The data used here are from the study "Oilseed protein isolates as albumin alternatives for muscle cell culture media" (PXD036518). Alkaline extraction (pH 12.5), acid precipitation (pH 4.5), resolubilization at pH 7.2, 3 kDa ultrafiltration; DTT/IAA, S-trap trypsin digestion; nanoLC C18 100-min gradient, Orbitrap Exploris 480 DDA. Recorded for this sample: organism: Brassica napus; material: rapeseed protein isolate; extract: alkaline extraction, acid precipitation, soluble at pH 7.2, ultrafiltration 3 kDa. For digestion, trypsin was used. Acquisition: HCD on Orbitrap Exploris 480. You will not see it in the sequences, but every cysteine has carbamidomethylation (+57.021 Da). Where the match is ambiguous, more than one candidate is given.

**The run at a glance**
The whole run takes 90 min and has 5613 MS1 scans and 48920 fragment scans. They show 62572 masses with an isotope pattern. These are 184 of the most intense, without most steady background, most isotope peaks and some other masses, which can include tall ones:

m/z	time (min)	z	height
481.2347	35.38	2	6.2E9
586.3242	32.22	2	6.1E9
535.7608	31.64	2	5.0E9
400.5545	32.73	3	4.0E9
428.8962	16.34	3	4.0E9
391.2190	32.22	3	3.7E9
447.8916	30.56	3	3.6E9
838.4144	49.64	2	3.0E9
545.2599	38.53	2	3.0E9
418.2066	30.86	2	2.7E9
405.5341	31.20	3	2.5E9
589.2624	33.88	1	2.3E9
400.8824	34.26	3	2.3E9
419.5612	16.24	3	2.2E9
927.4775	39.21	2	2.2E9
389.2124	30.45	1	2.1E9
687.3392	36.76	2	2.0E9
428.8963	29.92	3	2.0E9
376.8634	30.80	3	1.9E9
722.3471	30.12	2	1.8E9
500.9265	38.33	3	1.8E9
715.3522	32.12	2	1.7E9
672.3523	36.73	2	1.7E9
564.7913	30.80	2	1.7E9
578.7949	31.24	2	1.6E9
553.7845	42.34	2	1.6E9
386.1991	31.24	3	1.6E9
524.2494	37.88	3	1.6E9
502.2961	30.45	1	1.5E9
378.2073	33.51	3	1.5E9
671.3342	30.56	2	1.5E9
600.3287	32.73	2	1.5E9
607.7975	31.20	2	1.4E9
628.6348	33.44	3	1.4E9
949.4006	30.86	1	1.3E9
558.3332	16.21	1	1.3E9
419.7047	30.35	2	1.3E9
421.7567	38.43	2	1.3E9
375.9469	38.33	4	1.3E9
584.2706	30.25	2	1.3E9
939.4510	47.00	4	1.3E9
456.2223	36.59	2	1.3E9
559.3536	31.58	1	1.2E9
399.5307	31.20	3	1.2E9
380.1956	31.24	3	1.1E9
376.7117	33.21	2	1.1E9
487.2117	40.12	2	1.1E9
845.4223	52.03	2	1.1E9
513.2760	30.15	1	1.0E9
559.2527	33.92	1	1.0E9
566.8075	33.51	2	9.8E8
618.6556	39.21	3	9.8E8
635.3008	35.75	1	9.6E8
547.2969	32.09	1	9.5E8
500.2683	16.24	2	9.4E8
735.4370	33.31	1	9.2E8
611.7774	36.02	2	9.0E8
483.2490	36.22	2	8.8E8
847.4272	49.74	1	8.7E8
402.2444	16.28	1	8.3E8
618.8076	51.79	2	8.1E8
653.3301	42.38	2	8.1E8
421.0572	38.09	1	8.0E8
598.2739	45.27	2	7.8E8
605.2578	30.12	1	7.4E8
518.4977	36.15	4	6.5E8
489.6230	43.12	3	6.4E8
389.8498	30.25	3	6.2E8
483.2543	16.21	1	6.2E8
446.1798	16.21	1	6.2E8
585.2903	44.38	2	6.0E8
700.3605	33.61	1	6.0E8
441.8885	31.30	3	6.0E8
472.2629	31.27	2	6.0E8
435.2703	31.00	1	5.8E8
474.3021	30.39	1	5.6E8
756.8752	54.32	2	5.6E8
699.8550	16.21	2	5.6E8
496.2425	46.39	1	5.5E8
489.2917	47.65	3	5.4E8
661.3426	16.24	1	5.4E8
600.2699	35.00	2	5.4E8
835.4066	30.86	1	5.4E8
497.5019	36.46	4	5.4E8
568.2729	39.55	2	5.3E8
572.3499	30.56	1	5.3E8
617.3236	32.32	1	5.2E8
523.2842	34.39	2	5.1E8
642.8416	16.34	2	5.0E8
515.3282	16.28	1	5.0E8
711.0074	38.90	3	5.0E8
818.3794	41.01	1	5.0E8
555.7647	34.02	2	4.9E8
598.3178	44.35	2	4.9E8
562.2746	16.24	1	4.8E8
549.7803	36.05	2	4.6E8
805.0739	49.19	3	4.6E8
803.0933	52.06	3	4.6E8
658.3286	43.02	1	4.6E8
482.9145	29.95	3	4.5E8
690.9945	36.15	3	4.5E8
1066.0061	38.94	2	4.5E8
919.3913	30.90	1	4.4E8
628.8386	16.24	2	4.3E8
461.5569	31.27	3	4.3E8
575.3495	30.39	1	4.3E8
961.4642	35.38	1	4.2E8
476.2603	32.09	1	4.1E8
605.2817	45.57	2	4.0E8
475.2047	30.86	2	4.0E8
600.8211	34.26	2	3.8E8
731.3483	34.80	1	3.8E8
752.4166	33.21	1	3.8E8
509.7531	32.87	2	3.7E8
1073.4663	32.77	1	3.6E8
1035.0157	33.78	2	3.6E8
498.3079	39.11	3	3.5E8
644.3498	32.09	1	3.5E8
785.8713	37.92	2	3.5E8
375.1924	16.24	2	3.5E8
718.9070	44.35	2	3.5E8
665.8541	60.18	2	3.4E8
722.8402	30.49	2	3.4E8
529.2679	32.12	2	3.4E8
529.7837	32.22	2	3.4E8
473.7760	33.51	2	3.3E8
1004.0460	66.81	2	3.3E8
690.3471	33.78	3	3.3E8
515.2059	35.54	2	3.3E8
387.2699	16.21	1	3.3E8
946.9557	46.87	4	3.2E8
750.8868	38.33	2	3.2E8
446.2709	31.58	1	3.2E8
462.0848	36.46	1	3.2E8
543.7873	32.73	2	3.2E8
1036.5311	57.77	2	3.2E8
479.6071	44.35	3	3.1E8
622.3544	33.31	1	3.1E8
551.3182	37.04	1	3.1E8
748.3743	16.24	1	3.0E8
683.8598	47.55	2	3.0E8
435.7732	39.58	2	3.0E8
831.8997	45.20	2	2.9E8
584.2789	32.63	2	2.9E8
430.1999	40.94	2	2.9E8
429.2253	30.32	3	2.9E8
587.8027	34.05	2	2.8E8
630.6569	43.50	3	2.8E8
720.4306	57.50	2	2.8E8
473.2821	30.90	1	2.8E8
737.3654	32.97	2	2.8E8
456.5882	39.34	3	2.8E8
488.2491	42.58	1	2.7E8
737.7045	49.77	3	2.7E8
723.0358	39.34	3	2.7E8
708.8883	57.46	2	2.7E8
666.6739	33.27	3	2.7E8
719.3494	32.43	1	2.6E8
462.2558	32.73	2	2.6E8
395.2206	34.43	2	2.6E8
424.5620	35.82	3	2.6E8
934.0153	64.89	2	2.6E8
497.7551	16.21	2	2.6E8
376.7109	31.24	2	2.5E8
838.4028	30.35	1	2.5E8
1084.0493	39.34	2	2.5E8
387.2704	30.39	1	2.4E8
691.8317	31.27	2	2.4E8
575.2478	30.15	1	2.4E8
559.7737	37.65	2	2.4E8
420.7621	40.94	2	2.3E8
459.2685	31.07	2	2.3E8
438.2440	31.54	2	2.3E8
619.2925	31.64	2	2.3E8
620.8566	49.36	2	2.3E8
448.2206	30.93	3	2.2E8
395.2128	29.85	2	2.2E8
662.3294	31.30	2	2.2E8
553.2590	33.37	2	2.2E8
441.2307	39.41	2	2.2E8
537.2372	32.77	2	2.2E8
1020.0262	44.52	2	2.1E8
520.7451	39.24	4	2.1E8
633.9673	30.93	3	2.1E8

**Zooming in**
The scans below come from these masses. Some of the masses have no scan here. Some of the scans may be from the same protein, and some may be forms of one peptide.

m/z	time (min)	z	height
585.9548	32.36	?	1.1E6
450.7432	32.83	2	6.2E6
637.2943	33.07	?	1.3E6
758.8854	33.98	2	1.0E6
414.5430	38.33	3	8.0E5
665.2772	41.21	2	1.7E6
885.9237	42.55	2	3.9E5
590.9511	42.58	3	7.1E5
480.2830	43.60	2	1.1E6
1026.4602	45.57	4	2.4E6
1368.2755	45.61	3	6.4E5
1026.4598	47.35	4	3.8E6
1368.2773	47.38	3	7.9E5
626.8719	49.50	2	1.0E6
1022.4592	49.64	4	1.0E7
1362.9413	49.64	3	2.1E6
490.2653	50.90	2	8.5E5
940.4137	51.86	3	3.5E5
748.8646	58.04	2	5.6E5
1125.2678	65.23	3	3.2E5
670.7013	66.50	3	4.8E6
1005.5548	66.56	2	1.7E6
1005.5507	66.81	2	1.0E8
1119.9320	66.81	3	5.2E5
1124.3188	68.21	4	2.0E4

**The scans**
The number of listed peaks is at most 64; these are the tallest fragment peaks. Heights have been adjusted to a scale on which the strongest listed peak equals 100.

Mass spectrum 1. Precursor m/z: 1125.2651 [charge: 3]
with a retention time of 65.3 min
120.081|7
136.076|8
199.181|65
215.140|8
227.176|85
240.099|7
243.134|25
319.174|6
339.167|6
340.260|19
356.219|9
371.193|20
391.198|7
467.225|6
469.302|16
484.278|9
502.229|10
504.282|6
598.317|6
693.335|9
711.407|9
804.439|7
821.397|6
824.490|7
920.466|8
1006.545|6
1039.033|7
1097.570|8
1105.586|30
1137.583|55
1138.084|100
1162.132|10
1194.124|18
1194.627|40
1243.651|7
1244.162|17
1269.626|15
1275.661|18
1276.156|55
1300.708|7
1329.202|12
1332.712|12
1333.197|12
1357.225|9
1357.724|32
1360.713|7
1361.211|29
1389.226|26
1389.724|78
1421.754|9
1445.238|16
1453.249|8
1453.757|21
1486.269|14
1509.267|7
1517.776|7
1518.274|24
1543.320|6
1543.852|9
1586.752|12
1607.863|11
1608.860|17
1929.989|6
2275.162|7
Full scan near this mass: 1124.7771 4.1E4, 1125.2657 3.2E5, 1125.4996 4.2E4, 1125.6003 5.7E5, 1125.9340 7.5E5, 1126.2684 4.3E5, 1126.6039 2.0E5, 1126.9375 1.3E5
What each peak is: {"120.08": "F immonium", "136.08": "Y immonium", "199.18": "a2", "215.14": "internal IE-CO", "227.18": "b2", "243.13": "internal IE", "319.17": "y3", "340.26": "b3", "356.22": "internal IIE", "371.19": "internal IEQ", "391.20": "internal GGLY", "469.30": "b4", "484.28": "internal IIEQ", "693.34": "y7", "711.41": "b7", "804.44": "y15++", "821.40": "y8", "824.49": "b8", "920.47": "y9", "1105.59": "y21-CH4SO++", "1137.58": "y21++", "1138.08": "y21++ isotope", "1162.13": "y22-CH4SO++", "1194.12": "y22++", "1194.63": "y22++ isotope", "1269.63": "y12", "1275.66": "y23++", "1276.16": "y23++ isotope", "1332.71": "b24-NH3++", "1357.23": "y26-CH4SO++", "1360.71": "y25++", "1389.23": "y26++", "1389.72": "y26++ isotope", "1453.25": "y27++", "1453.76": "y27++ isotope", "1509.27": "y28-NH3++", "1517.78": "y28++", "1607.86": "y15", "1608.86": "y15 isotope"}
Top hit: LIIEQGGLYLPTFFSSPKISYVVQGM(+15.99)GISGR
Conf.: 99%

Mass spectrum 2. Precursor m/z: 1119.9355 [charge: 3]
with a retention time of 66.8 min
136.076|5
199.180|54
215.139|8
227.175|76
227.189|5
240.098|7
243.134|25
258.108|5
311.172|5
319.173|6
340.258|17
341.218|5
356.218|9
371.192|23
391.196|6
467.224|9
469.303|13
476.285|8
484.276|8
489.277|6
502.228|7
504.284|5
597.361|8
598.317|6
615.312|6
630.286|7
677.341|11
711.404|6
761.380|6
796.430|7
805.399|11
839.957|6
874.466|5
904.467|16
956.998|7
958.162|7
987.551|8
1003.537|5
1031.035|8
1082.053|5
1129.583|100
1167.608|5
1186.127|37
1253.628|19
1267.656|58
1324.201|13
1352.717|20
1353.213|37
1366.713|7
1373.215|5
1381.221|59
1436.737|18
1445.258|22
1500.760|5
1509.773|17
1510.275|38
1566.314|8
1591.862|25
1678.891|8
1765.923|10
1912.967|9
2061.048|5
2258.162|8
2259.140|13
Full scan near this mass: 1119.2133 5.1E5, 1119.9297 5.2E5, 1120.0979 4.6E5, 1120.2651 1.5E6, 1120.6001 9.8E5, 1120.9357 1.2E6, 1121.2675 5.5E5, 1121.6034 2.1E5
Compared with scan 1, this peptide measures about 15.99 Da lighter. The peaks in common include scan 1's b2, b3, b4, b7 and y3. Moved by the same mass: scan 1's y7 to 677.34, y8 to 805.40, y9 to 904.47, y12 to 1253.63, y15 to 1591.86.
What each peak is: {"136.08": "Y immonium", "199.18": "a2", "215.14": "internal IE-CO", "227.18": "b2", "240.10": "internal EQ-H2O", "243.13": "internal IE", "258.11": "internal EQ", "319.17": "y3", "340.26": "b3", "356.22": "internal IIE", "371.19": "internal IEQ", "391.20": "internal GGLY", "469.30": "b4", "484.28": "internal IIEQ", "489.28": "y5", "597.36": "b5", "677.34": "y7", "711.40": "b7", "796.43": "y15++", "805.40": "y8", "839.96": "y16++", "874.47": "y17-H2O++", "904.47": "y9", "957.00": "y18++", "987.55": "b9", "1003.54": "y10", "1129.58": "y21++", "1186.13": "y22++", "1253.63": "y12", "1267.66": "y23++", "1324.20": "y24++", "1352.72": "y25++", "1353.21": "y25++ isotope", "1366.71": "y13", "1381.22": "y26++", "1436.74": "y27-NH3++", "1445.26": "y27++", "1500.76": "y28-H2O++", "1509.77": "y28++", "1510.28": "y28++ isotope", "1566.31": "y29++", "1591.86": "y15", "1678.89": "y16", "1765.92": "y17", "2258.16": "y21"}
Top hit: LIIEQGGLYLPTFFSSPKISYVVQGMGISGR
Conf.: 99%

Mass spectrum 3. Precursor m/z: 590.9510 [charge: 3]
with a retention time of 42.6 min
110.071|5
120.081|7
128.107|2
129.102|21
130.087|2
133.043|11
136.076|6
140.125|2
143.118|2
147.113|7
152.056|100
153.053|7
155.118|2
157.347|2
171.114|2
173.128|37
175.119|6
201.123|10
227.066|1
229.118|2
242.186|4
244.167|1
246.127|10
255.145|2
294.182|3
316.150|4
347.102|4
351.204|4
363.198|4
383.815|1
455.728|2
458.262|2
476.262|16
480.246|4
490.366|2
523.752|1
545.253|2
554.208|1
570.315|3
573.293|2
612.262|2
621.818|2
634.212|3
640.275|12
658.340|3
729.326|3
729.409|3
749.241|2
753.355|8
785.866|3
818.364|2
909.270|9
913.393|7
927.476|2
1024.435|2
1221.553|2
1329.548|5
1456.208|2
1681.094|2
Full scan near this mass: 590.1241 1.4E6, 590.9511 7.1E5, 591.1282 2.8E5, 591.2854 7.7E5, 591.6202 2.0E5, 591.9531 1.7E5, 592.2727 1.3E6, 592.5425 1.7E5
What each peak is: {"120.08": "F immonium", "129.10": "y1-H2O", "130.09": "y1-NH3", "133.04": "C(cam) immonium", "147.11": "y1", "173.13": "a2", "201.12": "b2", "294.18": "y2", "347.10": "internal CEG", "351.20": "y3", "458.26": "internal LKTD", "480.25": "y4", "640.28": "y5", "729.33": "y12++", "729.41": "b7", "753.36": "y6", "785.87": "y13++", "913.39": "y7", "1024.44": "y8-H2O", "1329.55": "y11"}
Top hit: TVLKTDAECLCEGFK
Conf.: 99%

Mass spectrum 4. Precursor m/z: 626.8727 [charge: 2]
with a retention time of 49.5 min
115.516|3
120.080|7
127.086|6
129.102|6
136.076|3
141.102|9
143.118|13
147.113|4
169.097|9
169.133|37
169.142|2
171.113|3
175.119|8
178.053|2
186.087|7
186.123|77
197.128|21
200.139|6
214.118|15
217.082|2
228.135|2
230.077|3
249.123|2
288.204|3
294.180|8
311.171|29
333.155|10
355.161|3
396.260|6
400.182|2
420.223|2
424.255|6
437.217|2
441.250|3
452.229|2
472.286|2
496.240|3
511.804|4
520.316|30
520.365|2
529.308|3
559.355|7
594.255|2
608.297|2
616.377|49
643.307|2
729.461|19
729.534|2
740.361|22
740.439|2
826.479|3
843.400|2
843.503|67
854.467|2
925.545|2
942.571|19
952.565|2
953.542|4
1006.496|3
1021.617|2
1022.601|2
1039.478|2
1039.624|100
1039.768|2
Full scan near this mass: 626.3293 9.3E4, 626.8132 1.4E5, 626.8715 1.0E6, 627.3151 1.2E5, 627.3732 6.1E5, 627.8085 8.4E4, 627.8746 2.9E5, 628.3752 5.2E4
What each peak is: {"143.12": "internal IG-CO", "169.13": "internal VP-CO", "171.11": "internal IG", "175.12": "y1", "186.12": "a2", "197.13": "internal VP", "200.14": "internal NI-CO", "214.12": "b2", "228.14": "internal NI", "288.20": "y2", "311.17": "b3", "424.26": "internal PVNI", "511.80": "y10-NH3++", "520.32": "y10++", "559.36": "y5", "616.38": "y6", "729.46": "y7", "826.48": "y8-NH3", "843.50": "y8", "925.55": "y9-NH3", "942.57": "y9", "1021.62": "y10-H2O", "1022.60": "y10-NH3", "1039.62": "y10"}
Top hit: NVPVNIGGTLIR
Conf.: 99%

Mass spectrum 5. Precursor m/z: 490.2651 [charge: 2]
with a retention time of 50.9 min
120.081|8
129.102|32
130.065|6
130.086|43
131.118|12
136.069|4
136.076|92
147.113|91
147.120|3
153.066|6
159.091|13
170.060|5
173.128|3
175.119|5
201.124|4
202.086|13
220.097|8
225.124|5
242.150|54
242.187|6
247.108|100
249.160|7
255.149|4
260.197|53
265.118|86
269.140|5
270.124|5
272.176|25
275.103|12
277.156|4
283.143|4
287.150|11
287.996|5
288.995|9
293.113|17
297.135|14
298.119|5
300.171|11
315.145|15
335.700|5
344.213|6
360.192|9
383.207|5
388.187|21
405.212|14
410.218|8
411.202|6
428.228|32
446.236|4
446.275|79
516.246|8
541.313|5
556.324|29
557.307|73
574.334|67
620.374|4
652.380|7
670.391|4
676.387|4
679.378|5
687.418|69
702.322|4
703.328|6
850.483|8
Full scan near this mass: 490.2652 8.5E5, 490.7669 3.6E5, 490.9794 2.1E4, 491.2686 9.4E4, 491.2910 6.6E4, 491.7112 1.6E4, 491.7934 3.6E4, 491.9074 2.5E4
What each peak is: {"129.10": "y1-H2O", "130.09": "y1-NH3", "136.08": "Y immonium", "147.11": "y1", "159.09": "W immonium", "242.15": "internal LQ", "242.19": "y2-H2O", "249.16": "internal YL-CO", "260.20": "y2", "265.12": "a2", "272.18": "internal WL-CO", "275.10": "b2-H2O", "277.16": "internal YL", "287.15": "internal QW-CO", "293.11": "b2", "300.17": "internal WL", "315.15": "internal QW", "335.70": "y5-NH3++", "344.21": "y5++", "388.19": "b3-H2O", "405.21": "internal YLQ", "428.23": "internal LQW", "446.28": "y3", "516.25": "b4-H2O", "541.31": "internal LQWL", "556.32": "y4-H2O", "557.31": "y4-NH3", "574.33": "y4", "670.39": "y5-NH3", "687.42": "y5", "702.32": "b5-H2O", "850.48": "y6"}
Top hit: EYLQWLK
Conf.: 98%

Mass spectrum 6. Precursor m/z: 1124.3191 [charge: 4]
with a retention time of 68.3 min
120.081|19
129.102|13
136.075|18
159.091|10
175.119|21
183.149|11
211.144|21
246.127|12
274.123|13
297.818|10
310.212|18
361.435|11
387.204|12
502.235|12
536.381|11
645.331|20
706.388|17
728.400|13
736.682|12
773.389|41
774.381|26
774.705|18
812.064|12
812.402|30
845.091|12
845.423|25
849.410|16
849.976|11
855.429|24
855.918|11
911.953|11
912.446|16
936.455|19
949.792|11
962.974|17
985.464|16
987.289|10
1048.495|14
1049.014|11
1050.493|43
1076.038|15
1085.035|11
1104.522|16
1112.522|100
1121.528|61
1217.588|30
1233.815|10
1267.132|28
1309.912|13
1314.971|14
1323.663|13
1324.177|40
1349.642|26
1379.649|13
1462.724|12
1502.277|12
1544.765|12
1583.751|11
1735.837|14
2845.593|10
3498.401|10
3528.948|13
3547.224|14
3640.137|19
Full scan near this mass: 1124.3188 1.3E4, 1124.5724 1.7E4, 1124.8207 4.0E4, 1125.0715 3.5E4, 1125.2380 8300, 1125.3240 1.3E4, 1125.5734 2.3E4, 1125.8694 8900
What each peak is: {"136.08": "Y immonium", "159.09": "W immonium", "175.12": "y1", "183.15": "internal PL-CO", "211.14": "internal PL", "246.13": "internal IC-CO", "274.12": "internal IC", "310.21": "internal PLV", "387.20": "y6++", "502.24": "internal CLLD", "536.38": "internal PLVII", "645.33": "y5", "706.39": "b7", "773.39": "y6", "774.38": "b22+++", "812.06": "b23+++", "812.40": "b23+++ isotope", "845.09": "b24+++", "845.42": "b24+++ isotope", "911.95": "b17++", "912.45": "b17++ isotope", "936.46": "y7", "1048.50": "b20++", "1050.49": "y8", "1104.52": "y9-NH3", "1112.52": "b21++", "1121.53": "y9", "1217.59": "b23++", "1267.13": "b24++", "1323.66": "b25++", "1349.64": "y11", "1462.72": "y12", "1735.84": "y14"}
Top hit: HGDVIAITAGSSHWIYNTGDQPLVIICLLDIANYQNQLDR
Conf.: 90%

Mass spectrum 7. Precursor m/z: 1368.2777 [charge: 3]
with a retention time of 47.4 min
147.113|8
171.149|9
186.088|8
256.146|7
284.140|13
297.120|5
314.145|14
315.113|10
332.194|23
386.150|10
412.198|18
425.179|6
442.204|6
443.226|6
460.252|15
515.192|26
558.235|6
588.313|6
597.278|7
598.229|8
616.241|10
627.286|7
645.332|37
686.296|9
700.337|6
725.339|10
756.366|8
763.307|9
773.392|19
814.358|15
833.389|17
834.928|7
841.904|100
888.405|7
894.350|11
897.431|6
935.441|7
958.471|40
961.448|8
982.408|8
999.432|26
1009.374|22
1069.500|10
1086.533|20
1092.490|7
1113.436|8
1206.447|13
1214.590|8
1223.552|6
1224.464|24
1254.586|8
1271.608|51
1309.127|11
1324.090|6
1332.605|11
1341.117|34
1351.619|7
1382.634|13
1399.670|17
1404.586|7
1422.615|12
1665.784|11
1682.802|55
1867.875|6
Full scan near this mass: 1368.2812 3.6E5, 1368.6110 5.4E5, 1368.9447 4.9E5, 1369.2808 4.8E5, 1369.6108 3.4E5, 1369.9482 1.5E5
What each peak is: {"147.11": "y1", "171.15": "a2", "186.09": "internal QG", "256.15": "internal PW-CO", "284.14": "internal PW", "314.15": "internal QGQ", "315.11": "internal PGC", "332.19": "y3", "386.15": "internal PGCA", "412.20": "internal QPW", "442.20": "internal QGQQ", "443.23": "y4-NH3", "460.25": "y4", "515.19": "internal PGCAE", "558.24": "internal PM(+15.99)QGQ", "588.31": "y5", "597.28": "internal PWQGQ", "616.24": "internal PGCAET", "645.33": "y6", "686.30": "internal PM(+15.99)QGQQ", "700.34": "y13++", "725.34": "internal PWQGQQ", "756.37": "y7-NH3", "773.39": "y7", "833.39": "y15-NH3++", "841.90": "y15++", "958.47": "y9", "961.45": "b9", "1069.50": "y10-NH3", "1086.53": "y10", "1092.49": "b10", "1214.59": "y11", "1254.59": "y12-NH3", "1271.61": "y12", "1332.61": "y24-NH3++", "1341.12": "y24++", "1382.63": "y13-NH3", "1399.67": "y13", "1404.59": "b13-H2O", "1422.62": "b13", "1665.78": "y15-NH3", "1682.80": "y15", "1867.88": "y17"}
Top hit: VVPGCAETFMDSQPM(+15.99)QGQQQGQPWQGQQGQQGQQGQK
Conf.: 90%

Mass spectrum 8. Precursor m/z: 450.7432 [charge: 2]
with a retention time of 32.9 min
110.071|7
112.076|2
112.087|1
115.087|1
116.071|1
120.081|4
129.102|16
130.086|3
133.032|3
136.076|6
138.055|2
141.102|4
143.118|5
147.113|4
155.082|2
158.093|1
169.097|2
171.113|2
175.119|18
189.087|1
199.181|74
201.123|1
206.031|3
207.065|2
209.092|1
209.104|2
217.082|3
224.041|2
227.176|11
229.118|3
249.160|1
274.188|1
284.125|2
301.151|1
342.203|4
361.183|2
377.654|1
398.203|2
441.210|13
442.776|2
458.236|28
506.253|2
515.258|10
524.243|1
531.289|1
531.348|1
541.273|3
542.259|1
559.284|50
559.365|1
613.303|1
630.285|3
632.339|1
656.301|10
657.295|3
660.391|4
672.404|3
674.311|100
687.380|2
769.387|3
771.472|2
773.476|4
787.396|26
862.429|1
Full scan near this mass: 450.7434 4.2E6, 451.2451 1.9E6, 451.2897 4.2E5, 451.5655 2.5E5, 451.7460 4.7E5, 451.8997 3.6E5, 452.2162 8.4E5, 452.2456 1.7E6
What each peak is: {"112.09": "R-NH3 immonium", "155.08": "internal PG", "158.09": "y1-NH3", "175.12": "y1", "189.09": "internal DT-CO", "199.18": "a2", "201.12": "internal ID-CO", "217.08": "internal DT", "227.18": "b2", "229.12": "internal ID", "284.13": "internal PGE", "342.20": "b3", "361.18": "y3", "441.21": "y4-NH3", "458.24": "y4", "541.27": "y5-H2O", "542.26": "y5-NH3", "559.28": "y5", "656.30": "y6-H2O", "674.31": "y6", "769.39": "y7-H2O", "787.40": "y7"}
Top hit: IIDTPGER
Conf.: 99%

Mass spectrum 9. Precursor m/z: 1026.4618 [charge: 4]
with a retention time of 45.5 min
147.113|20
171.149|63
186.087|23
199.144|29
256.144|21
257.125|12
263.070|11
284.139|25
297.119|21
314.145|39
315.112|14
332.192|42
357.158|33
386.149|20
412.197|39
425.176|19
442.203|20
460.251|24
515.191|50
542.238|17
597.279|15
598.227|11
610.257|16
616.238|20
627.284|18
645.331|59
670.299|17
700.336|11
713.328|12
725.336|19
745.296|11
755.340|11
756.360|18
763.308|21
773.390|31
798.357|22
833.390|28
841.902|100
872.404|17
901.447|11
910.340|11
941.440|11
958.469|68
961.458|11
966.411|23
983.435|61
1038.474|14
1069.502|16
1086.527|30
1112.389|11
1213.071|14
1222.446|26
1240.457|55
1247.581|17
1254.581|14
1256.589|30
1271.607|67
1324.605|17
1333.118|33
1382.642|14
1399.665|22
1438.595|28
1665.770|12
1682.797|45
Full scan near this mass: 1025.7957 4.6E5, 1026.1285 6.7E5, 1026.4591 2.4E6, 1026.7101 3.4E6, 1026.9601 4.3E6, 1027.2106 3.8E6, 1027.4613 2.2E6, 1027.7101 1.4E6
Same neutral mass as scan 7, at another charge, but 2 min earlier. A modification may sit on another residue here, which would move the fragments between the two sites. Shared peaks include scan 7's y7, y9, y10, y12, y13, y13++, y15 and y15++.
What each peak is: {"147.11": "y1", "171.15": "a2", "186.09": "internal QG", "199.14": "b2", "256.14": "internal PW-CO", "257.13": "internal QQ", "263.07": "internal M(+15.99)D", "284.14": "internal PW", "314.15": "internal QGQ", "315.11": "internal PGC", "332.19": "y3", "357.16": "internal QPM", "386.15": "internal PGCA", "412.20": "internal QPW", "442.20": "internal QGQQ", "460.25": "y4", "515.19": "internal PGCAE", "542.24": "internal PMQGQ", "597.28": "internal PWQGQ", "616.24": "internal PGCAET", "645.33": "y6", "670.30": "internal PMQGQQ", "700.34": "y13++", "713.33": "b7", "725.34": "internal PWQGQQ", "756.36": "y7-NH3", "773.39": "y7", "833.39": "y15-NH3++", "841.90": "y15++", "901.45": "y8", "941.44": "y9-NH3", "958.47": "y9", "1069.50": "y10-NH3", "1086.53": "y10", "1254.58": "y12-NH3", "1271.61": "y12", "1324.61": "y24-NH3++", "1333.12": "y24++", "1382.64": "y13-NH3", "1399.67": "y13", "1438.60": "b13", "1665.77": "y15-NH3", "1682.80": "y15"}
Top hit: VVPGCAETFM(+15.99)DSQPMQGQQQGQPWQGQQGQQGQQGQK
Conf.: 85%

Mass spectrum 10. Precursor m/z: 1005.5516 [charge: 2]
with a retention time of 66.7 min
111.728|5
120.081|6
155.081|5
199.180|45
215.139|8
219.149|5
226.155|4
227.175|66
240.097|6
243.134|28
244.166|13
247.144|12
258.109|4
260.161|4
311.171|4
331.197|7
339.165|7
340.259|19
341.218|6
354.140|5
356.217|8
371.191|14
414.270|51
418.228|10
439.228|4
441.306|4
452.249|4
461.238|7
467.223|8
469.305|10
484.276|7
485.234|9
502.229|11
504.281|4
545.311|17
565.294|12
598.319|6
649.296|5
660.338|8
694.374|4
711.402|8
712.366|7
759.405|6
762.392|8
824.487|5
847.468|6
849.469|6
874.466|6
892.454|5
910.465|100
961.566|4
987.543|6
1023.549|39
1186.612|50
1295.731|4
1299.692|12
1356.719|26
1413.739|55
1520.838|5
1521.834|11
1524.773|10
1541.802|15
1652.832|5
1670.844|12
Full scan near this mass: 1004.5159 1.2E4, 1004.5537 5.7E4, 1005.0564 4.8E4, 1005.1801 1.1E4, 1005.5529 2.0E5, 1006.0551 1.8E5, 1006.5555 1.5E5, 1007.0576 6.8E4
Against scan 2, the neutral mass is about 1347.70 Da lighter. The peaks in common include scan 2's b2, b3, b4, b7 and b9. Shifted by that mass: scan 2's y15 to 244.17 (y2 here), y16 to 331.20 (y3 here), y17 to 418.23 (y4 here), y21 to 910.47 (y8 here).
What each peak is: {"120.08": "F immonium", "199.18": "a2", "215.14": "internal IE-CO", "226.16": "y2-H2O", "227.18": "b2", "240.10": "internal EQ-H2O", "243.13": "internal IE", "244.17": "y2", "258.11": "internal EQ", "331.20": "y3", "340.26": "b3", "356.22": "internal IIE", "371.19": "internal IEQ", "418.23": "y4", "441.31": "a4", "469.31": "b4", "484.28": "internal IIEQ", "565.29": "y5", "694.37": "b7-NH3", "711.40": "b7", "712.37": "y6", "762.39": "y14-H2O++", "824.49": "b8", "910.47": "y8", "987.54": "b9", "1023.55": "y9", "1186.61": "y10", "1299.69": "y11", "1356.72": "y12", "1413.74": "y13", "1524.77": "y14-NH3", "1541.80": "y14", "1652.83": "y15-H2O", "1670.84": "y15"}
Top hit: LIIEQGGLYLPTFFSSPK
Conf.: 99%

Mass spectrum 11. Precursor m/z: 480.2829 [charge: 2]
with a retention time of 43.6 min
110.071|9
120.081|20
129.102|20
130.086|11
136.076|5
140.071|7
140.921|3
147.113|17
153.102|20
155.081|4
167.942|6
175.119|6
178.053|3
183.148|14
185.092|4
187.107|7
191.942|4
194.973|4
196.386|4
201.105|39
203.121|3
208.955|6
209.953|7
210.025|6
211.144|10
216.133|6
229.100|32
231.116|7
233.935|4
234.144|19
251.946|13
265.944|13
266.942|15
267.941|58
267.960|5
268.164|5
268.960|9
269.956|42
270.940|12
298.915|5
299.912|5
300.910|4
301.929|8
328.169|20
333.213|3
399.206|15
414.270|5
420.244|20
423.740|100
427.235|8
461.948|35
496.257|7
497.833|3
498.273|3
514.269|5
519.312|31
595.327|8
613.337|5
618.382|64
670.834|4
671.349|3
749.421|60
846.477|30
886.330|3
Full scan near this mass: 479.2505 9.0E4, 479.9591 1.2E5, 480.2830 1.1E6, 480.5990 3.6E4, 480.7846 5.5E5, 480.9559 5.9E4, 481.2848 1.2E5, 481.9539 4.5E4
What each peak is: {"129.10": "y1-H2O", "130.09": "y1-NH3", "147.11": "y1", "183.15": "a2", "187.11": "internal VS", "201.11": "internal PM-CO", "203.12": "internal MV-CO", "211.14": "b2", "216.13": "y2-H2O", "229.10": "internal PM", "231.12": "internal MV", "234.14": "y2", "328.17": "internal PMV", "333.21": "y3", "420.24": "y4", "423.74": "y8++", "427.24": "internal PMVV", "514.27": "internal PMVVS", "519.31": "y5", "613.34": "internal PMVVSV", "618.38": "y6", "749.42": "y7", "846.48": "y8"}
Top hit: IPMVVSVSK
Conf.: 99%

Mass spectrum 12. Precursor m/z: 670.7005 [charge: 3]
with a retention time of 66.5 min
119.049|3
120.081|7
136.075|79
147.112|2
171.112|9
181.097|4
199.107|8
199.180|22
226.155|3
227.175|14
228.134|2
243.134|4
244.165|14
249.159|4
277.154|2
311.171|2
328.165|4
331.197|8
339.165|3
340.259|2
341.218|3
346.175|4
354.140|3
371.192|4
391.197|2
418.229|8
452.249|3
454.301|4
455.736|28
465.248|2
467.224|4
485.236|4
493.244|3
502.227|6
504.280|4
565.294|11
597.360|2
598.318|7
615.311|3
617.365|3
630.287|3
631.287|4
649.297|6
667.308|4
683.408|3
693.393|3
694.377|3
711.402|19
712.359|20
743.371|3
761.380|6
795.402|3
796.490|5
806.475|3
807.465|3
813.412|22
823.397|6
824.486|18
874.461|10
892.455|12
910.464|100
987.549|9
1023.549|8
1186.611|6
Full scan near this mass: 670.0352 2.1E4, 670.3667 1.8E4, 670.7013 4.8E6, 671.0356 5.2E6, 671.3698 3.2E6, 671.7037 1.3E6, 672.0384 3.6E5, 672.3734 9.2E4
Same neutral mass as scan 10, in a different charge state and at about the same time. Shared peaks include scan 10's y2, y3, y4, y5, y6, y8, y9 and y10.
What each peak is: {"120.08": "F immonium", "136.08": "Y immonium", "147.11": "y1", "171.11": "internal GL", "181.10": "internal PT-H2O", "199.11": "internal PT", "199.18": "a2", "226.16": "y2-H2O", "227.18": "b2", "228.13": "internal GGL", "243.13": "internal IE", "244.17": "y2", "249.16": "internal LY-CO", "277.15": "internal LY", "328.17": "internal PTF-H2O", "331.20": "y3", "340.26": "b3", "346.18": "internal PTF", "371.19": "internal IEQ", "391.20": "internal GGLY", "418.23": "y4", "455.74": "y8++", "493.24": "internal PTFF", "565.29": "y5", "597.36": "b5", "667.31": "internal PTFFSS", "683.41": "a7", "693.39": "b7-H2O", "694.38": "b7-NH3", "711.40": "b7", "712.36": "y6", "795.40": "y7-H2O", "796.49": "a8", "806.48": "b8-H2O", "807.47": "b8-NH3", "813.41": "y7", "824.49": "b8", "910.46": "y8", "987.55": "b9", "1023.55": "y9", "1186.61": "y10"}
Top hit: LIIEQGGLYLPTFFSSPK
Conf.: 99%

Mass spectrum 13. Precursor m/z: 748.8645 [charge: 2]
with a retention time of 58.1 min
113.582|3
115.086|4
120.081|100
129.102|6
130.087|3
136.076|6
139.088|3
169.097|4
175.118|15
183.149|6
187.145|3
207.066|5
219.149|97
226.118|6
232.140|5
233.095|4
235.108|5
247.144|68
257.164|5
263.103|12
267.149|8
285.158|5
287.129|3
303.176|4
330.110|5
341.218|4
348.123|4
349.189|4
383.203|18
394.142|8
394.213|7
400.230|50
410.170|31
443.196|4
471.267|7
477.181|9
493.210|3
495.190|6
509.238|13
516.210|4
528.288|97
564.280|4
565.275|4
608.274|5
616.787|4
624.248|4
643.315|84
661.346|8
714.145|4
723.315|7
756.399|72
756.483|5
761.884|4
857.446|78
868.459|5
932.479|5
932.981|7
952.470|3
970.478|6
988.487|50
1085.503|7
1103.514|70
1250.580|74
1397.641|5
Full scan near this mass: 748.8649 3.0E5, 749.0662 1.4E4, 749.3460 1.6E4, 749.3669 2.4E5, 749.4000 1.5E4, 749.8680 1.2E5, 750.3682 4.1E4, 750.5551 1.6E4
What each peak is: {"120.08": "F immonium", "169.10": "internal AP", "175.12": "y1", "219.15": "a2", "226.12": "internal GAP", "232.14": "y2", "233.10": "internal MT", "235.11": "internal FD-CO", "247.14": "b2", "263.10": "internal FD", "303.18": "y3", "330.11": "internal DMT-H2O", "348.12": "internal DMT", "383.20": "y4-NH3", "394.14": "internal FDM", "394.21": "b3", "400.23": "y4", "410.17": "internal FFD", "471.27": "y5", "495.19": "internal FDMT", "509.24": "b4", "528.29": "y6", "616.79": "y12-H2O++", "643.32": "y7", "723.32": "b6-H2O", "756.40": "y8", "857.45": "y9", "970.48": "y10-H2O", "988.49": "y10", "1085.50": "y11-H2O", "1103.51": "y11", "1250.58": "y12", "1397.64": "y13"}
Top hit: VFFDMTLDGAPAGR
Conf.: 99%

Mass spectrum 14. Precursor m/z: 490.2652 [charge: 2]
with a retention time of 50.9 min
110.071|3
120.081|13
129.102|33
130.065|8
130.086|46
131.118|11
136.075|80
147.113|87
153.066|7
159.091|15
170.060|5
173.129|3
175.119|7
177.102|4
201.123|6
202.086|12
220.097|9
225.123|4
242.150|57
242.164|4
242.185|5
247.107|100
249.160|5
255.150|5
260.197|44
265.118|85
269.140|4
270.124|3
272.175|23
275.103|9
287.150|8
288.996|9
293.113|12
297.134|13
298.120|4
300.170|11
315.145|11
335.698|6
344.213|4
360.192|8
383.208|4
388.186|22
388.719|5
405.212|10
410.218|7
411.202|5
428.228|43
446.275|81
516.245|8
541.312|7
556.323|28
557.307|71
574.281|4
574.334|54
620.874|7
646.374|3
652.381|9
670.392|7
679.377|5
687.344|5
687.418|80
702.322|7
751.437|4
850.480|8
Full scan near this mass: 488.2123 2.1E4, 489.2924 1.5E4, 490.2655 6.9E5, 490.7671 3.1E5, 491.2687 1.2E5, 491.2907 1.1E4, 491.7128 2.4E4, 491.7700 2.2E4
Same precursor as scan 5 and at about the same time. The peaks in common include that scan's b2, y1, y2, y3, y4, y5, y5++ and y6.
What each peak is: {"129.10": "y1-H2O", "130.09": "y1-NH3", "136.08": "Y immonium", "147.11": "y1", "159.09": "W immonium", "242.15": "internal LQ", "242.19": "y2-H2O", "260.20": "y2", "265.12": "a2", "272.18": "internal WL-CO", "275.10": "b2-H2O", "287.15": "internal QW-CO", "293.11": "b2", "300.17": "internal WL", "315.15": "internal QW", "335.70": "y5-NH3++", "344.21": "y5++", "388.19": "b3-H2O", "405.21": "internal YLQ", "428.23": "internal LQW", "446.28": "y3", "516.25": "b4-H2O", "541.31": "internal LQWL", "556.32": "y4-H2O", "557.31": "y4-NH3", "574.33": "y4", "670.39": "y5-NH3", "687.42": "y5", "702.32": "b5-H2O", "850.48": "y6"}
Top hit: EYLQWLK
Conf.: 98%

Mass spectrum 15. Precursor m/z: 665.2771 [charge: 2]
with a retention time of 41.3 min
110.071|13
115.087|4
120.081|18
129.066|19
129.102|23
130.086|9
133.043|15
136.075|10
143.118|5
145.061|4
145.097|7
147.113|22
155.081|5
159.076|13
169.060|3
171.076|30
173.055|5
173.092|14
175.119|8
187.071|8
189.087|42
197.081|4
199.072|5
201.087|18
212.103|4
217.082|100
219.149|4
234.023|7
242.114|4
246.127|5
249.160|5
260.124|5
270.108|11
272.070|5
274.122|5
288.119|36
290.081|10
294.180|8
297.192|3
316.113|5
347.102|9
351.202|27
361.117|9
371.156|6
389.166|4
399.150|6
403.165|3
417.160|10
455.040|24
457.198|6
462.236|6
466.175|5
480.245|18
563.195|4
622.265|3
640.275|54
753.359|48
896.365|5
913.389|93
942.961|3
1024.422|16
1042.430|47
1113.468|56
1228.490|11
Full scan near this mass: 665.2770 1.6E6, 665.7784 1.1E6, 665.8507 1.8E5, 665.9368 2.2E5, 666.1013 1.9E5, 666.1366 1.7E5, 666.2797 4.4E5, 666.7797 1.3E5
Compared with scan 3, this peptide measures about 441.29 Da lighter. Recurring here: that scan's y1, y2, y3, y4, y5, y6 and y7. Shifted by that mass: that scan's b7 to 288.12 (b3 here).
What each peak is: {"120.08": "F immonium", "129.10": "y1-H2O", "130.09": "y1-NH3", "133.04": "C(cam) immonium", "147.11": "y1", "159.08": "internal DA-CO", "173.09": "internal AE-CO", "187.07": "internal DA", "189.09": "a2", "199.07": "b2-H2O", "201.09": "internal AE", "217.08": "b2", "246.13": "internal CL-CO", "260.12": "a3", "270.11": "b3-H2O", "272.07": "internal EC-H2O", "274.12": "internal CL", "288.12": "b3", "290.08": "internal EC", "294.18": "y2", "316.11": "internal DAE", "347.10": "internal CEG", "351.20": "y3", "361.12": "internal AEC", "389.17": "a4", "399.15": "b4-H2O", "403.17": "internal ECL", "417.16": "b4", "457.20": "y7++", "462.24": "y4-H2O", "480.25": "y4", "563.20": "internal ECLC", "622.27": "y5-H2O", "640.28": "y5", "753.36": "y6", "896.37": "y7-NH3", "913.39": "y7", "1024.42": "y8-H2O", "1042.43": "y8", "1113.47": "y9", "1228.49": "y10"}
Top hit: TDAECLCEGFK
Conf.: 99%

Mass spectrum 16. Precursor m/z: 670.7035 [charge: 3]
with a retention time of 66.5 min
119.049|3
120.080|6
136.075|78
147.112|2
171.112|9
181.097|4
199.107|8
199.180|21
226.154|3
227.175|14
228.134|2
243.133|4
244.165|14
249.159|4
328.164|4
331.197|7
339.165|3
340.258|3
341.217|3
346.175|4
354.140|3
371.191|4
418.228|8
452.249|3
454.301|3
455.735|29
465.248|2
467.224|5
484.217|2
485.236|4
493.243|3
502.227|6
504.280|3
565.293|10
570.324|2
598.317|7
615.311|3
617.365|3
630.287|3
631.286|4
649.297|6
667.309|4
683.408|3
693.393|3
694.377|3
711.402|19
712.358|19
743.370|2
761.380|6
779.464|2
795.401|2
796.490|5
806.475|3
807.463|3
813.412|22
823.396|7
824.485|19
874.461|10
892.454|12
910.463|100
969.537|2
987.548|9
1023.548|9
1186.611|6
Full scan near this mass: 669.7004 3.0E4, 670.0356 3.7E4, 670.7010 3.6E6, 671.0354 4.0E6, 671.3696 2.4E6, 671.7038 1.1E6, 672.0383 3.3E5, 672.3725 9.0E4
Same neutral mass as scan 10, in a different charge state and at about the same time. Recurring here: that scan's y2, y3, y4, y5, y6, y8, y9 and y10.
What each peak is: {"120.08": "F immonium", "136.08": "Y immonium", "147.11": "y1", "171.11": "internal GL", "181.10": "internal PT-H2O", "199.11": "internal PT", "199.18": "a2", "226.15": "y2-H2O", "227.18": "b2", "228.13": "internal GGL", "243.13": "internal IE", "244.17": "y2", "328.16": "internal PTF-H2O", "331.20": "y3", "340.26": "b3", "346.18": "internal PTF", "371.19": "internal IEQ", "418.23": "y4", "455.74": "y8++", "493.24": "internal PTFF", "565.29": "y5", "667.31": "internal PTFFSS", "683.41": "a7", "693.39": "b7-H2O", "694.38": "b7-NH3", "711.40": "b7", "712.36": "y6", "795.40": "y7-H2O", "796.49": "a8", "806.48": "b8-H2O", "807.46": "b8-NH3", "813.41": "y7", "824.49": "b8", "910.46": "y8", "969.54": "b9-H2O", "987.55": "b9", "1023.55": "y9", "1186.61": "y10"}
Top hit: LIIEQGGLYLPTFFSSPK
Conf.: 99%

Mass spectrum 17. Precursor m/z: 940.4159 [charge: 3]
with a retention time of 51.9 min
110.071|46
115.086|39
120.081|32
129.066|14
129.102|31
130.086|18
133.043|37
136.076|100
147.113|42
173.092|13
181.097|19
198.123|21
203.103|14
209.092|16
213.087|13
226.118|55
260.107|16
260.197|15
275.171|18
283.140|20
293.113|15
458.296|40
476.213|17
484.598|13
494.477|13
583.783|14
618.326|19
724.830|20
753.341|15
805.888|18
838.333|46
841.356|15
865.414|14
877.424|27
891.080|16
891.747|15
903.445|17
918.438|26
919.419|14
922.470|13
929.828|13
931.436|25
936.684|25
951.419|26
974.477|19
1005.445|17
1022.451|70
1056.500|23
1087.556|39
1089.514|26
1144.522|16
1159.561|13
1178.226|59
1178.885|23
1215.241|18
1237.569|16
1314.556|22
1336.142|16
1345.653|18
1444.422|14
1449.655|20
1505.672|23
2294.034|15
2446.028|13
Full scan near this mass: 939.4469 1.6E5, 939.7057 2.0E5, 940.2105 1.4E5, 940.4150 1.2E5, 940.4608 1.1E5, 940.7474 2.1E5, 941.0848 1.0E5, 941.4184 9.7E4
What each peak is: {"110.07": "H immonium", "120.08": "F immonium", "129.10": "y1-H2O", "130.09": "y1-NH3", "136.08": "Y immonium", "147.11": "y1", "275.17": "y2", "283.14": "internal PQG", "476.21": "b9++", "724.83": "y12++", "753.34": "y13++", "838.33": "b8", "951.42": "b9", "974.48": "y8", "1022.45": "b10", "1089.51": "y9", "1314.56": "b12", "1505.67": "y13"}
Top hit: HPQGSDSELAYEGPDFDDLDENLQK
Conf.: 90%

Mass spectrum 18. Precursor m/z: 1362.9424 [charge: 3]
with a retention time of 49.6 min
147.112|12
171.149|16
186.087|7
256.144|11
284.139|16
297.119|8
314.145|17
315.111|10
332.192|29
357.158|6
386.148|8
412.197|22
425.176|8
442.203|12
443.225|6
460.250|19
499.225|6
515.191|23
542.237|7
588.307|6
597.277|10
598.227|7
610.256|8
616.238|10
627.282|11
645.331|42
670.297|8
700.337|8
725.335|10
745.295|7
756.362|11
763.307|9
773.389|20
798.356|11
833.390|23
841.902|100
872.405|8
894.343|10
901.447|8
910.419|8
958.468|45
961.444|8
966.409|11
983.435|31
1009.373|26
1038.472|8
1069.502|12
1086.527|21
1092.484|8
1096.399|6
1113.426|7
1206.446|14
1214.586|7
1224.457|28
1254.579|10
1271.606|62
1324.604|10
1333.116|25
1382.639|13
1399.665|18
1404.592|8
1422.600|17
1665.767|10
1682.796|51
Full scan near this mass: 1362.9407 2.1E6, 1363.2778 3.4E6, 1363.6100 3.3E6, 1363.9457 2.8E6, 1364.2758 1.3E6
Compared with scan 7, this peptide measures about 16.01 Da lighter. Recurring here: scan 7's y9, y10, y11, y12, y13, y13++, y15 and y15++. Moved by the same mass, divided by the ion's charge: scan 7's y24++ to 1333.12.
What each peak is: {"147.11": "y1", "171.15": "a2", "186.09": "internal QG", "256.14": "internal PW-CO", "284.14": "internal PW", "314.15": "internal QGQ", "315.11": "internal PGC", "332.19": "y3", "357.16": "internal QPM", "386.15": "internal PGCA", "412.20": "internal QPW", "442.20": "internal QGQQ", "443.23": "y4-NH3", "460.25": "y4", "515.19": "internal PGCAE", "542.24": "internal PMQGQ", "588.31": "y5", "597.28": "internal PWQGQ", "616.24": "internal PGCAET", "645.33": "y6", "670.30": "internal PMQGQQ", "700.34": "y13++", "725.34": "internal PWQGQQ", "756.36": "y7-NH3", "773.39": "y7", "833.39": "y15-NH3++", "841.90": "y15++", "901.45": "y8", "958.47": "y9", "961.44": "b9", "1069.50": "y10-NH3", "1086.53": "y10", "1092.48": "b10", "1214.59": "y11", "1254.58": "y12-NH3", "1271.61": "y12", "1324.60": "y24-NH3++", "1333.12": "y24++", "1382.64": "y13-NH3", "1399.67": "y13", "1404.59": "b13-H2O", "1422.60": "b13", "1665.77": "y15-NH3", "1682.80": "y15"}
Top hit: VVPGCAETFMDSQPMQGQQQGQPWQGQQGQQGQQGQK
Conf.: 90%

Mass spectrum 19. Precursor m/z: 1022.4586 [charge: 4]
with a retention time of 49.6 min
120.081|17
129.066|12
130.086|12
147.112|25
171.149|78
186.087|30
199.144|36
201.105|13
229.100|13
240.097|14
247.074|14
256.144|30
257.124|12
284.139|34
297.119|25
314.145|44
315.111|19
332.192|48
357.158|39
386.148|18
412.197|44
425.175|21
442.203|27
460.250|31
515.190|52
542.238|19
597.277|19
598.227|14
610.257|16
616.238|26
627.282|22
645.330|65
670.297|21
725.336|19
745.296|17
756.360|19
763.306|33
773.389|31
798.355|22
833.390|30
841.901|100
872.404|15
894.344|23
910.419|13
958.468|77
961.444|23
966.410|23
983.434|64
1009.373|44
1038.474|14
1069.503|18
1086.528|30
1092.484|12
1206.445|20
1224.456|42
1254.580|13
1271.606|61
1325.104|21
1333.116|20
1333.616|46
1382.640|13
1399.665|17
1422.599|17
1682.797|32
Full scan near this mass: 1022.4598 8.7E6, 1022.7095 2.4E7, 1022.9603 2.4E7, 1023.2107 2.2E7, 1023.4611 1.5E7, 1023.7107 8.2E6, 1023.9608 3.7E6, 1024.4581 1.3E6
Same neutral mass as scan 18, in a different charge state and at about the same time. The peaks in common include scan 18's y7, y9, y10, y12, y13, y15, y15++ and y24++.
What each peak is: {"120.08": "F immonium", "130.09": "y1-NH3", "147.11": "y1", "171.15": "a2", "186.09": "internal QG", "199.14": "b2", "201.11": "internal PM-CO", "229.10": "internal PM", "247.07": "internal MD", "256.14": "internal PW-CO", "257.12": "internal QQ", "284.14": "internal PW", "314.15": "internal QGQ", "315.11": "internal PGC", "332.19": "y3", "357.16": "internal QPM", "386.15": "internal PGCA", "412.20": "internal QPW", "442.20": "internal QGQQ", "460.25": "y4", "515.19": "internal PGCAE", "542.24": "internal PMQGQ", "597.28": "internal PWQGQ", "616.24": "internal PGCAET", "645.33": "y6", "670.30": "internal PMQGQQ", "725.34": "internal PWQGQQ", "756.36": "y7-NH3", "773.39": "y7", "833.39": "y15-NH3++", "841.90": "y15++", "958.47": "y9", "961.44": "b9", "1069.50": "y10-NH3", "1086.53": "y10", "1092.48": "b10", "1254.58": "y12-NH3", "1271.61": "y12", "1333.12": "y24++", "1333.62": "y24++ isotope", "1382.64": "y13-NH3", "1399.67": "y13", "1422.60": "b13", "1682.80": "y15"}
Top hit: VVPGCAETFMDSQPMQGQQQGQPWQGQQGQQGQQGQK
Conf.: 90%

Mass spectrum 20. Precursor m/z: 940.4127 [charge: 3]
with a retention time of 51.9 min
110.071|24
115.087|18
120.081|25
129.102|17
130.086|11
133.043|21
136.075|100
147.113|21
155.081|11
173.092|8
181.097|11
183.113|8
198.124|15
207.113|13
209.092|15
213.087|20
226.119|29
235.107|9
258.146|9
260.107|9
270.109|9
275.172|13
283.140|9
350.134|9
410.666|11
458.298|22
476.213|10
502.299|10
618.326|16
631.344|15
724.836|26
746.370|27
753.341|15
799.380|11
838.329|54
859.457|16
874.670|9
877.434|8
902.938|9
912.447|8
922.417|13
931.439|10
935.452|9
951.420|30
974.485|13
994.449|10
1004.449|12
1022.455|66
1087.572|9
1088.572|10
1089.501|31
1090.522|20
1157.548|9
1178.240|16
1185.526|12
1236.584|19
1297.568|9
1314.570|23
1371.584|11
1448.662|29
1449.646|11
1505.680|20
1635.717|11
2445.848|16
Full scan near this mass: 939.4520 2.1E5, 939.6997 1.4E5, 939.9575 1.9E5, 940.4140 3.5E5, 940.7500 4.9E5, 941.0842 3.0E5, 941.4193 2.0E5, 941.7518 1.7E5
The same precursor as scan 17 and at about the same time. The peaks in common include that scan's b12, y1, y2, y8, y9, y12++, y13 and y13++.
What each peak is: {"110.07": "H immonium", "120.08": "F immonium", "129.10": "y1-H2O", "130.09": "y1-NH3", "136.08": "Y immonium", "147.11": "y1", "155.08": "internal GP", "198.12": "internal PQ-CO", "207.11": "internal AY-CO", "213.09": "internal PD", "226.12": "internal PQ", "235.11": "internal AY", "258.15": "y2-NH3", "270.11": "internal GPD", "275.17": "y2", "283.14": "internal PQG", "350.13": "internal YEG", "410.67": "b8-H2O++", "476.21": "b9++", "502.30": "y4", "631.34": "y5", "724.84": "y12++", "746.37": "y6", "753.34": "y13++", "838.33": "b8", "859.46": "y7", "951.42": "b9", "974.49": "y8", "1004.45": "b10-H2O", "1022.46": "b10", "1089.50": "y9", "1185.53": "b11", "1236.58": "y10", "1314.57": "b12", "1371.58": "b13", "1448.66": "y12", "1505.68": "y13"}
Top hit: HPQGSDSELAYEGPDFDDLDENLQK
Conf.: 99%

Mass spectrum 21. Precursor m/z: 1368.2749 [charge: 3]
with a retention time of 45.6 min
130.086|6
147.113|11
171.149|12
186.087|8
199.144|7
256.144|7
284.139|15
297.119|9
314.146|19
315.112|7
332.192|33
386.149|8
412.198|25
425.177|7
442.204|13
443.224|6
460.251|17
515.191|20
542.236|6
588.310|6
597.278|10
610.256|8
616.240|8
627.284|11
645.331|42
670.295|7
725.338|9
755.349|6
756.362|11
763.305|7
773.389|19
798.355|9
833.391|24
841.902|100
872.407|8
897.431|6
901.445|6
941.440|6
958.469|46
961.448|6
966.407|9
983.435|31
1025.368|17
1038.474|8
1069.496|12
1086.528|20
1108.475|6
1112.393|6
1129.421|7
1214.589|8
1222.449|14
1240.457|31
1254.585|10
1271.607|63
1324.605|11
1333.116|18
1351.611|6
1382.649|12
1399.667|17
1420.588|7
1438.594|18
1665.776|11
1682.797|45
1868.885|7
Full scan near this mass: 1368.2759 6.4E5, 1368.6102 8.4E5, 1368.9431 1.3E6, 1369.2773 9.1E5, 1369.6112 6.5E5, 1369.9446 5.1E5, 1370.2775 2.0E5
Same precursor as scan 7, but 2 min earlier. A modification may sit on another residue here, which would move the fragments between the two sites. Recurring here: that scan's y7, y9, y10, y11, y12, y13, y15 and y15++.
What each peak is: {"130.09": "y1-NH3", "147.11": "y1", "171.15": "a2", "186.09": "internal QG", "199.14": "b2", "256.14": "internal PW-CO", "284.14": "internal PW", "314.15": "internal QGQ", "315.11": "internal PGC", "332.19": "y3", "386.15": "internal PGCA", "412.20": "internal QPW", "442.20": "internal QGQQ", "443.22": "y4-NH3", "460.25": "y4", "515.19": "internal PGCAE", "542.24": "internal PMQGQ", "588.31": "y5", "597.28": "internal PWQGQ", "616.24": "internal PGCAET", "645.33": "y6", "670.30": "internal PMQGQQ", "725.34": "internal PWQGQQ", "756.36": "y7-NH3", "773.39": "y7", "833.39": "y15-NH3++", "841.90": "y15++", "901.45": "y8", "941.44": "y9-NH3", "958.47": "y9", "961.45": "b9", "1069.50": "y10-NH3", "1086.53": "y10", "1108.48": "b10", "1214.59": "y11", "1254.59": "y12-NH3", "1271.61": "y12", "1324.61": "y24-NH3++", "1333.12": "y24++", "1382.65": "y13-NH3", "1399.67": "y13", "1420.59": "b13-H2O", "1438.59": "b13", "1665.78": "y15-NH3", "1682.80": "y15"}
Top hit: VVPGCAETFM(+15.99)DSQPMQGQQQGQPWQGQQGQQGQQGQK
Conf.: 90%

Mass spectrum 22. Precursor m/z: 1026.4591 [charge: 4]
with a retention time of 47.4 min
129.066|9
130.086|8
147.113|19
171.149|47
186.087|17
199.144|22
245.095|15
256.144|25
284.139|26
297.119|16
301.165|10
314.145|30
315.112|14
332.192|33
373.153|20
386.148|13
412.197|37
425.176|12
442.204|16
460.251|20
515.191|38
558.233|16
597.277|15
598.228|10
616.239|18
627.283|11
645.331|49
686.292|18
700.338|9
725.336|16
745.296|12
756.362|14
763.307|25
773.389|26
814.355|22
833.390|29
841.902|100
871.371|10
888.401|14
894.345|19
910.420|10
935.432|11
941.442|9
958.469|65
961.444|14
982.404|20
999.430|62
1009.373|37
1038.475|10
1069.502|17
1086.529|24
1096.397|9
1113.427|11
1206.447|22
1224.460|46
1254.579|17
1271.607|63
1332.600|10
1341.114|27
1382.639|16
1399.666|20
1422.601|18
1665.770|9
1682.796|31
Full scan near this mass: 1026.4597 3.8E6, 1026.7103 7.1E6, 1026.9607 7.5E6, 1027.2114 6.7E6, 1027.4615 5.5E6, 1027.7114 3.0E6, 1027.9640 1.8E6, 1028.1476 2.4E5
The same neutral mass as scan 7, in a different charge state and at about the same time. The peaks in common include scan 7's y9, y10, y12, y13, y13++, y15, y15++ and y24++.
What each peak is: {"130.09": "y1-NH3", "147.11": "y1", "171.15": "a2", "186.09": "internal QG", "199.14": "b2", "245.10": "internal PM(+15.99)", "256.14": "internal PW-CO", "284.14": "internal PW", "314.15": "internal QGQ", "315.11": "internal PGC", "332.19": "y3", "373.15": "internal QPM(+15.99)", "386.15": "internal PGCA", "412.20": "internal QPW", "442.20": "internal QGQQ", "460.25": "y4", "515.19": "internal PGCAE", "558.23": "internal PM(+15.99)QGQ", "597.28": "internal PWQGQ", "616.24": "internal PGCAET", "645.33": "y6", "686.29": "internal PM(+15.99)QGQQ", "700.34": "y13++", "725.34": "internal PWQGQQ", "756.36": "y7-NH3", "773.39": "y7", "833.39": "y15-NH3++", "841.90": "y15++", "941.44": "y9-NH3", "958.47": "y9", "961.44": "b9", "1069.50": "y10-NH3", "1086.53": "y10", "1254.58": "y12-NH3", "1271.61": "y12", "1332.60": "y24-NH3++", "1341.11": "y24++", "1382.64": "y13-NH3", "1399.67": "y13", "1422.60": "b13", "1665.77": "y15-NH3", "1682.80": "y15"}
Top hit: VVPGCAETFMDSQPM(+15.99)QGQQQGQPWQGQQGQQGQQGQK
Conf.: 85%

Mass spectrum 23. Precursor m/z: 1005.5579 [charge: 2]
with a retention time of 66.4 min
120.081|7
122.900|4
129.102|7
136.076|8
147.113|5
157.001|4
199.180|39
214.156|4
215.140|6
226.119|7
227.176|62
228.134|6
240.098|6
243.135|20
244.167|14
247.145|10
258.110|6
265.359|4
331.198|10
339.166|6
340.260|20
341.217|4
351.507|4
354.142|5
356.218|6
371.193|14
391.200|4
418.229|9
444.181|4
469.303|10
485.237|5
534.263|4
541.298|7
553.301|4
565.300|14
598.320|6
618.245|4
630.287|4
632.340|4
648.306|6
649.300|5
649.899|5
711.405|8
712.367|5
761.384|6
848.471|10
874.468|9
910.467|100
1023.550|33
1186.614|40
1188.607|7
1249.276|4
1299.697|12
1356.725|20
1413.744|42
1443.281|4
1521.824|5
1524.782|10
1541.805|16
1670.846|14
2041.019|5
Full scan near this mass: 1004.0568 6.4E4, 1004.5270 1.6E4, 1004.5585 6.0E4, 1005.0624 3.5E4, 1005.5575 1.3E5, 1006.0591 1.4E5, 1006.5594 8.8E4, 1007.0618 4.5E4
Same neutral mass as scan 16, in a different charge state and at about the same time. Shared peaks include scan 16's y2, y3, y4, y5, y6, y8, y9 and y10.
What each peak is: {"120.08": "F immonium", "129.10": "y1-H2O", "136.08": "Y immonium", "147.11": "y1", "199.18": "a2", "215.14": "internal IE-CO", "227.18": "b2", "228.13": "internal GGL", "240.10": "internal EQ-H2O", "243.14": "internal IE", "244.17": "y2", "258.11": "internal EQ", "331.20": "y3", "340.26": "b3", "356.22": "internal IIE", "371.19": "internal IEQ", "391.20": "internal GGLY", "418.23": "y4", "469.30": "b4", "565.30": "y5", "711.41": "b7", "712.37": "y6", "910.47": "y8", "1023.55": "y9", "1186.61": "y10", "1299.70": "y11", "1356.73": "y12", "1413.74": "y13", "1524.78": "y14-NH3", "1541.81": "y14", "1670.85": "y15"}
Top hit: LIIEQGGLYLPTFFSSPK
Conf.: 90%

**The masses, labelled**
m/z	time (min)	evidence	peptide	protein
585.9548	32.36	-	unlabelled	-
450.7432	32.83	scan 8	IIDTPGER	Protein kinase domain-containing protein (A0ABQ7Y362)
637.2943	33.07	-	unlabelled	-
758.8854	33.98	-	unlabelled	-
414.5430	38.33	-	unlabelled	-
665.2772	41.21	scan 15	TDAECLCEGFK	Bifunctional inhibitor/plant lipid transfer protein/seed storage helical domain-containing protein (A0ABQ8EHN9)
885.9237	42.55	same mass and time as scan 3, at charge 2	TVLKTDAECLCEGFK	Bifunctional inhibitor/plant lipid transfer protein/seed storage helical domain-containing protein (A0ABQ8EHN9)
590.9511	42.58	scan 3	TVLKTDAECLCEGFK	Bifunctional inhibitor/plant lipid transfer protein/seed storage helical domain-containing protein (A0ABQ8EHN9)
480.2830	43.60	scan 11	IPMVVSVSK	Protein kinase domain-containing protein (A0ABQ7Y362)
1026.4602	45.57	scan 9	VVPGCAETFM(+15.99)DSQPMQGQQQGQPWQGQQGQQGQQGQK	a variant or close relative of CRU1
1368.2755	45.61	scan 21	VVPGCAETFM(+15.99)DSQPMQGQQQGQPWQGQQGQQGQQGQK	a variant or close relative of CRU1
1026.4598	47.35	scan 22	VVPGCAETFMDSQPM(+15.99)QGQQQGQPWQGQQGQQGQQGQK	a variant or close relative of CRU1
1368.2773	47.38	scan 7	VVPGCAETFMDSQPM(+15.99)QGQQQGQPWQGQQGQQGQQGQK	a variant or close relative of CRU1
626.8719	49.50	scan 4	NVPVNIGGTLIR	4-hydroxy-4-methyl-2-oxoglutarate aldolase (A0ABQ8DTU8)
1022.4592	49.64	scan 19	VVPGCAETFMDSQPMQGQQQGQPWQGQQGQQGQQGQK	a variant or close relative of CRU1
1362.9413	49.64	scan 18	VVPGCAETFMDSQPMQGQQQGQPWQGQQGQQGQQGQK	a variant or close relative of CRU1
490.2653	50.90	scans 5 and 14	EYLQWLK	Protein kinase domain-containing protein (A0ABQ7Y362)
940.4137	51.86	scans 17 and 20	HPQGSDSELAYEGPDFDDLDENLQK	Protein kinase domain-containing protein (A0ABQ7Y362)
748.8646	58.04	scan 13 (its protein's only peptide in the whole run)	VFFDMTLDGAPAGR	Peptidyl-prolyl cis-trans isomerase (A0ABQ8EGF8) (rests on one peptide)
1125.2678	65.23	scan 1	LIIEQGGLYLPTFFSSPKISYVVQGM(+15.99)GISGR	a variant or close relative of CRU1
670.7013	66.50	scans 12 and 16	LIIEQGGLYLPTFFSSPK	a variant or close relative of CRU1
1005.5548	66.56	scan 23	LIIEQGGLYLPTFFSSPK	a variant or close relative of CRU1
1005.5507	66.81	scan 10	LIIEQGGLYLPTFFSSPK	a variant or close relative of CRU1
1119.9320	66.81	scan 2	LIIEQGGLYLPTFFSSPKISYVVQGMGISGR	a variant or close relative of CRU1
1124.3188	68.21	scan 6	HGDVIAITAGSSHWIYNTGDQPLVIICLLDIANYQNQLDR	a variant or close relative of CRU1

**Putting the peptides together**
- Scans 1, 2, 6, 7, 9, 10, 12, 16, 18, 19, 21, 22 and 23: 4 peptides of Cruciferin CRU1 (CRU1, P33525) or of its close relatives.
- Scans 3 and 15: 2 peptides of Bifunctional inhibitor/plant lipid transfer protein/seed storage helical domain-containing protein (HID58_007729, A0ABQ8EHN9). These scans cover residues 72-86 of its 179 residues.
- Scans 5, 8, 11, 14, 17 and 20: 4 peptides of Protein kinase domain-containing protein (HID58_090009, A0ABQ7Y362). These scans cover residues 892-899, 949-957, 983-1007 and 1037-1043 of its 1051 residues.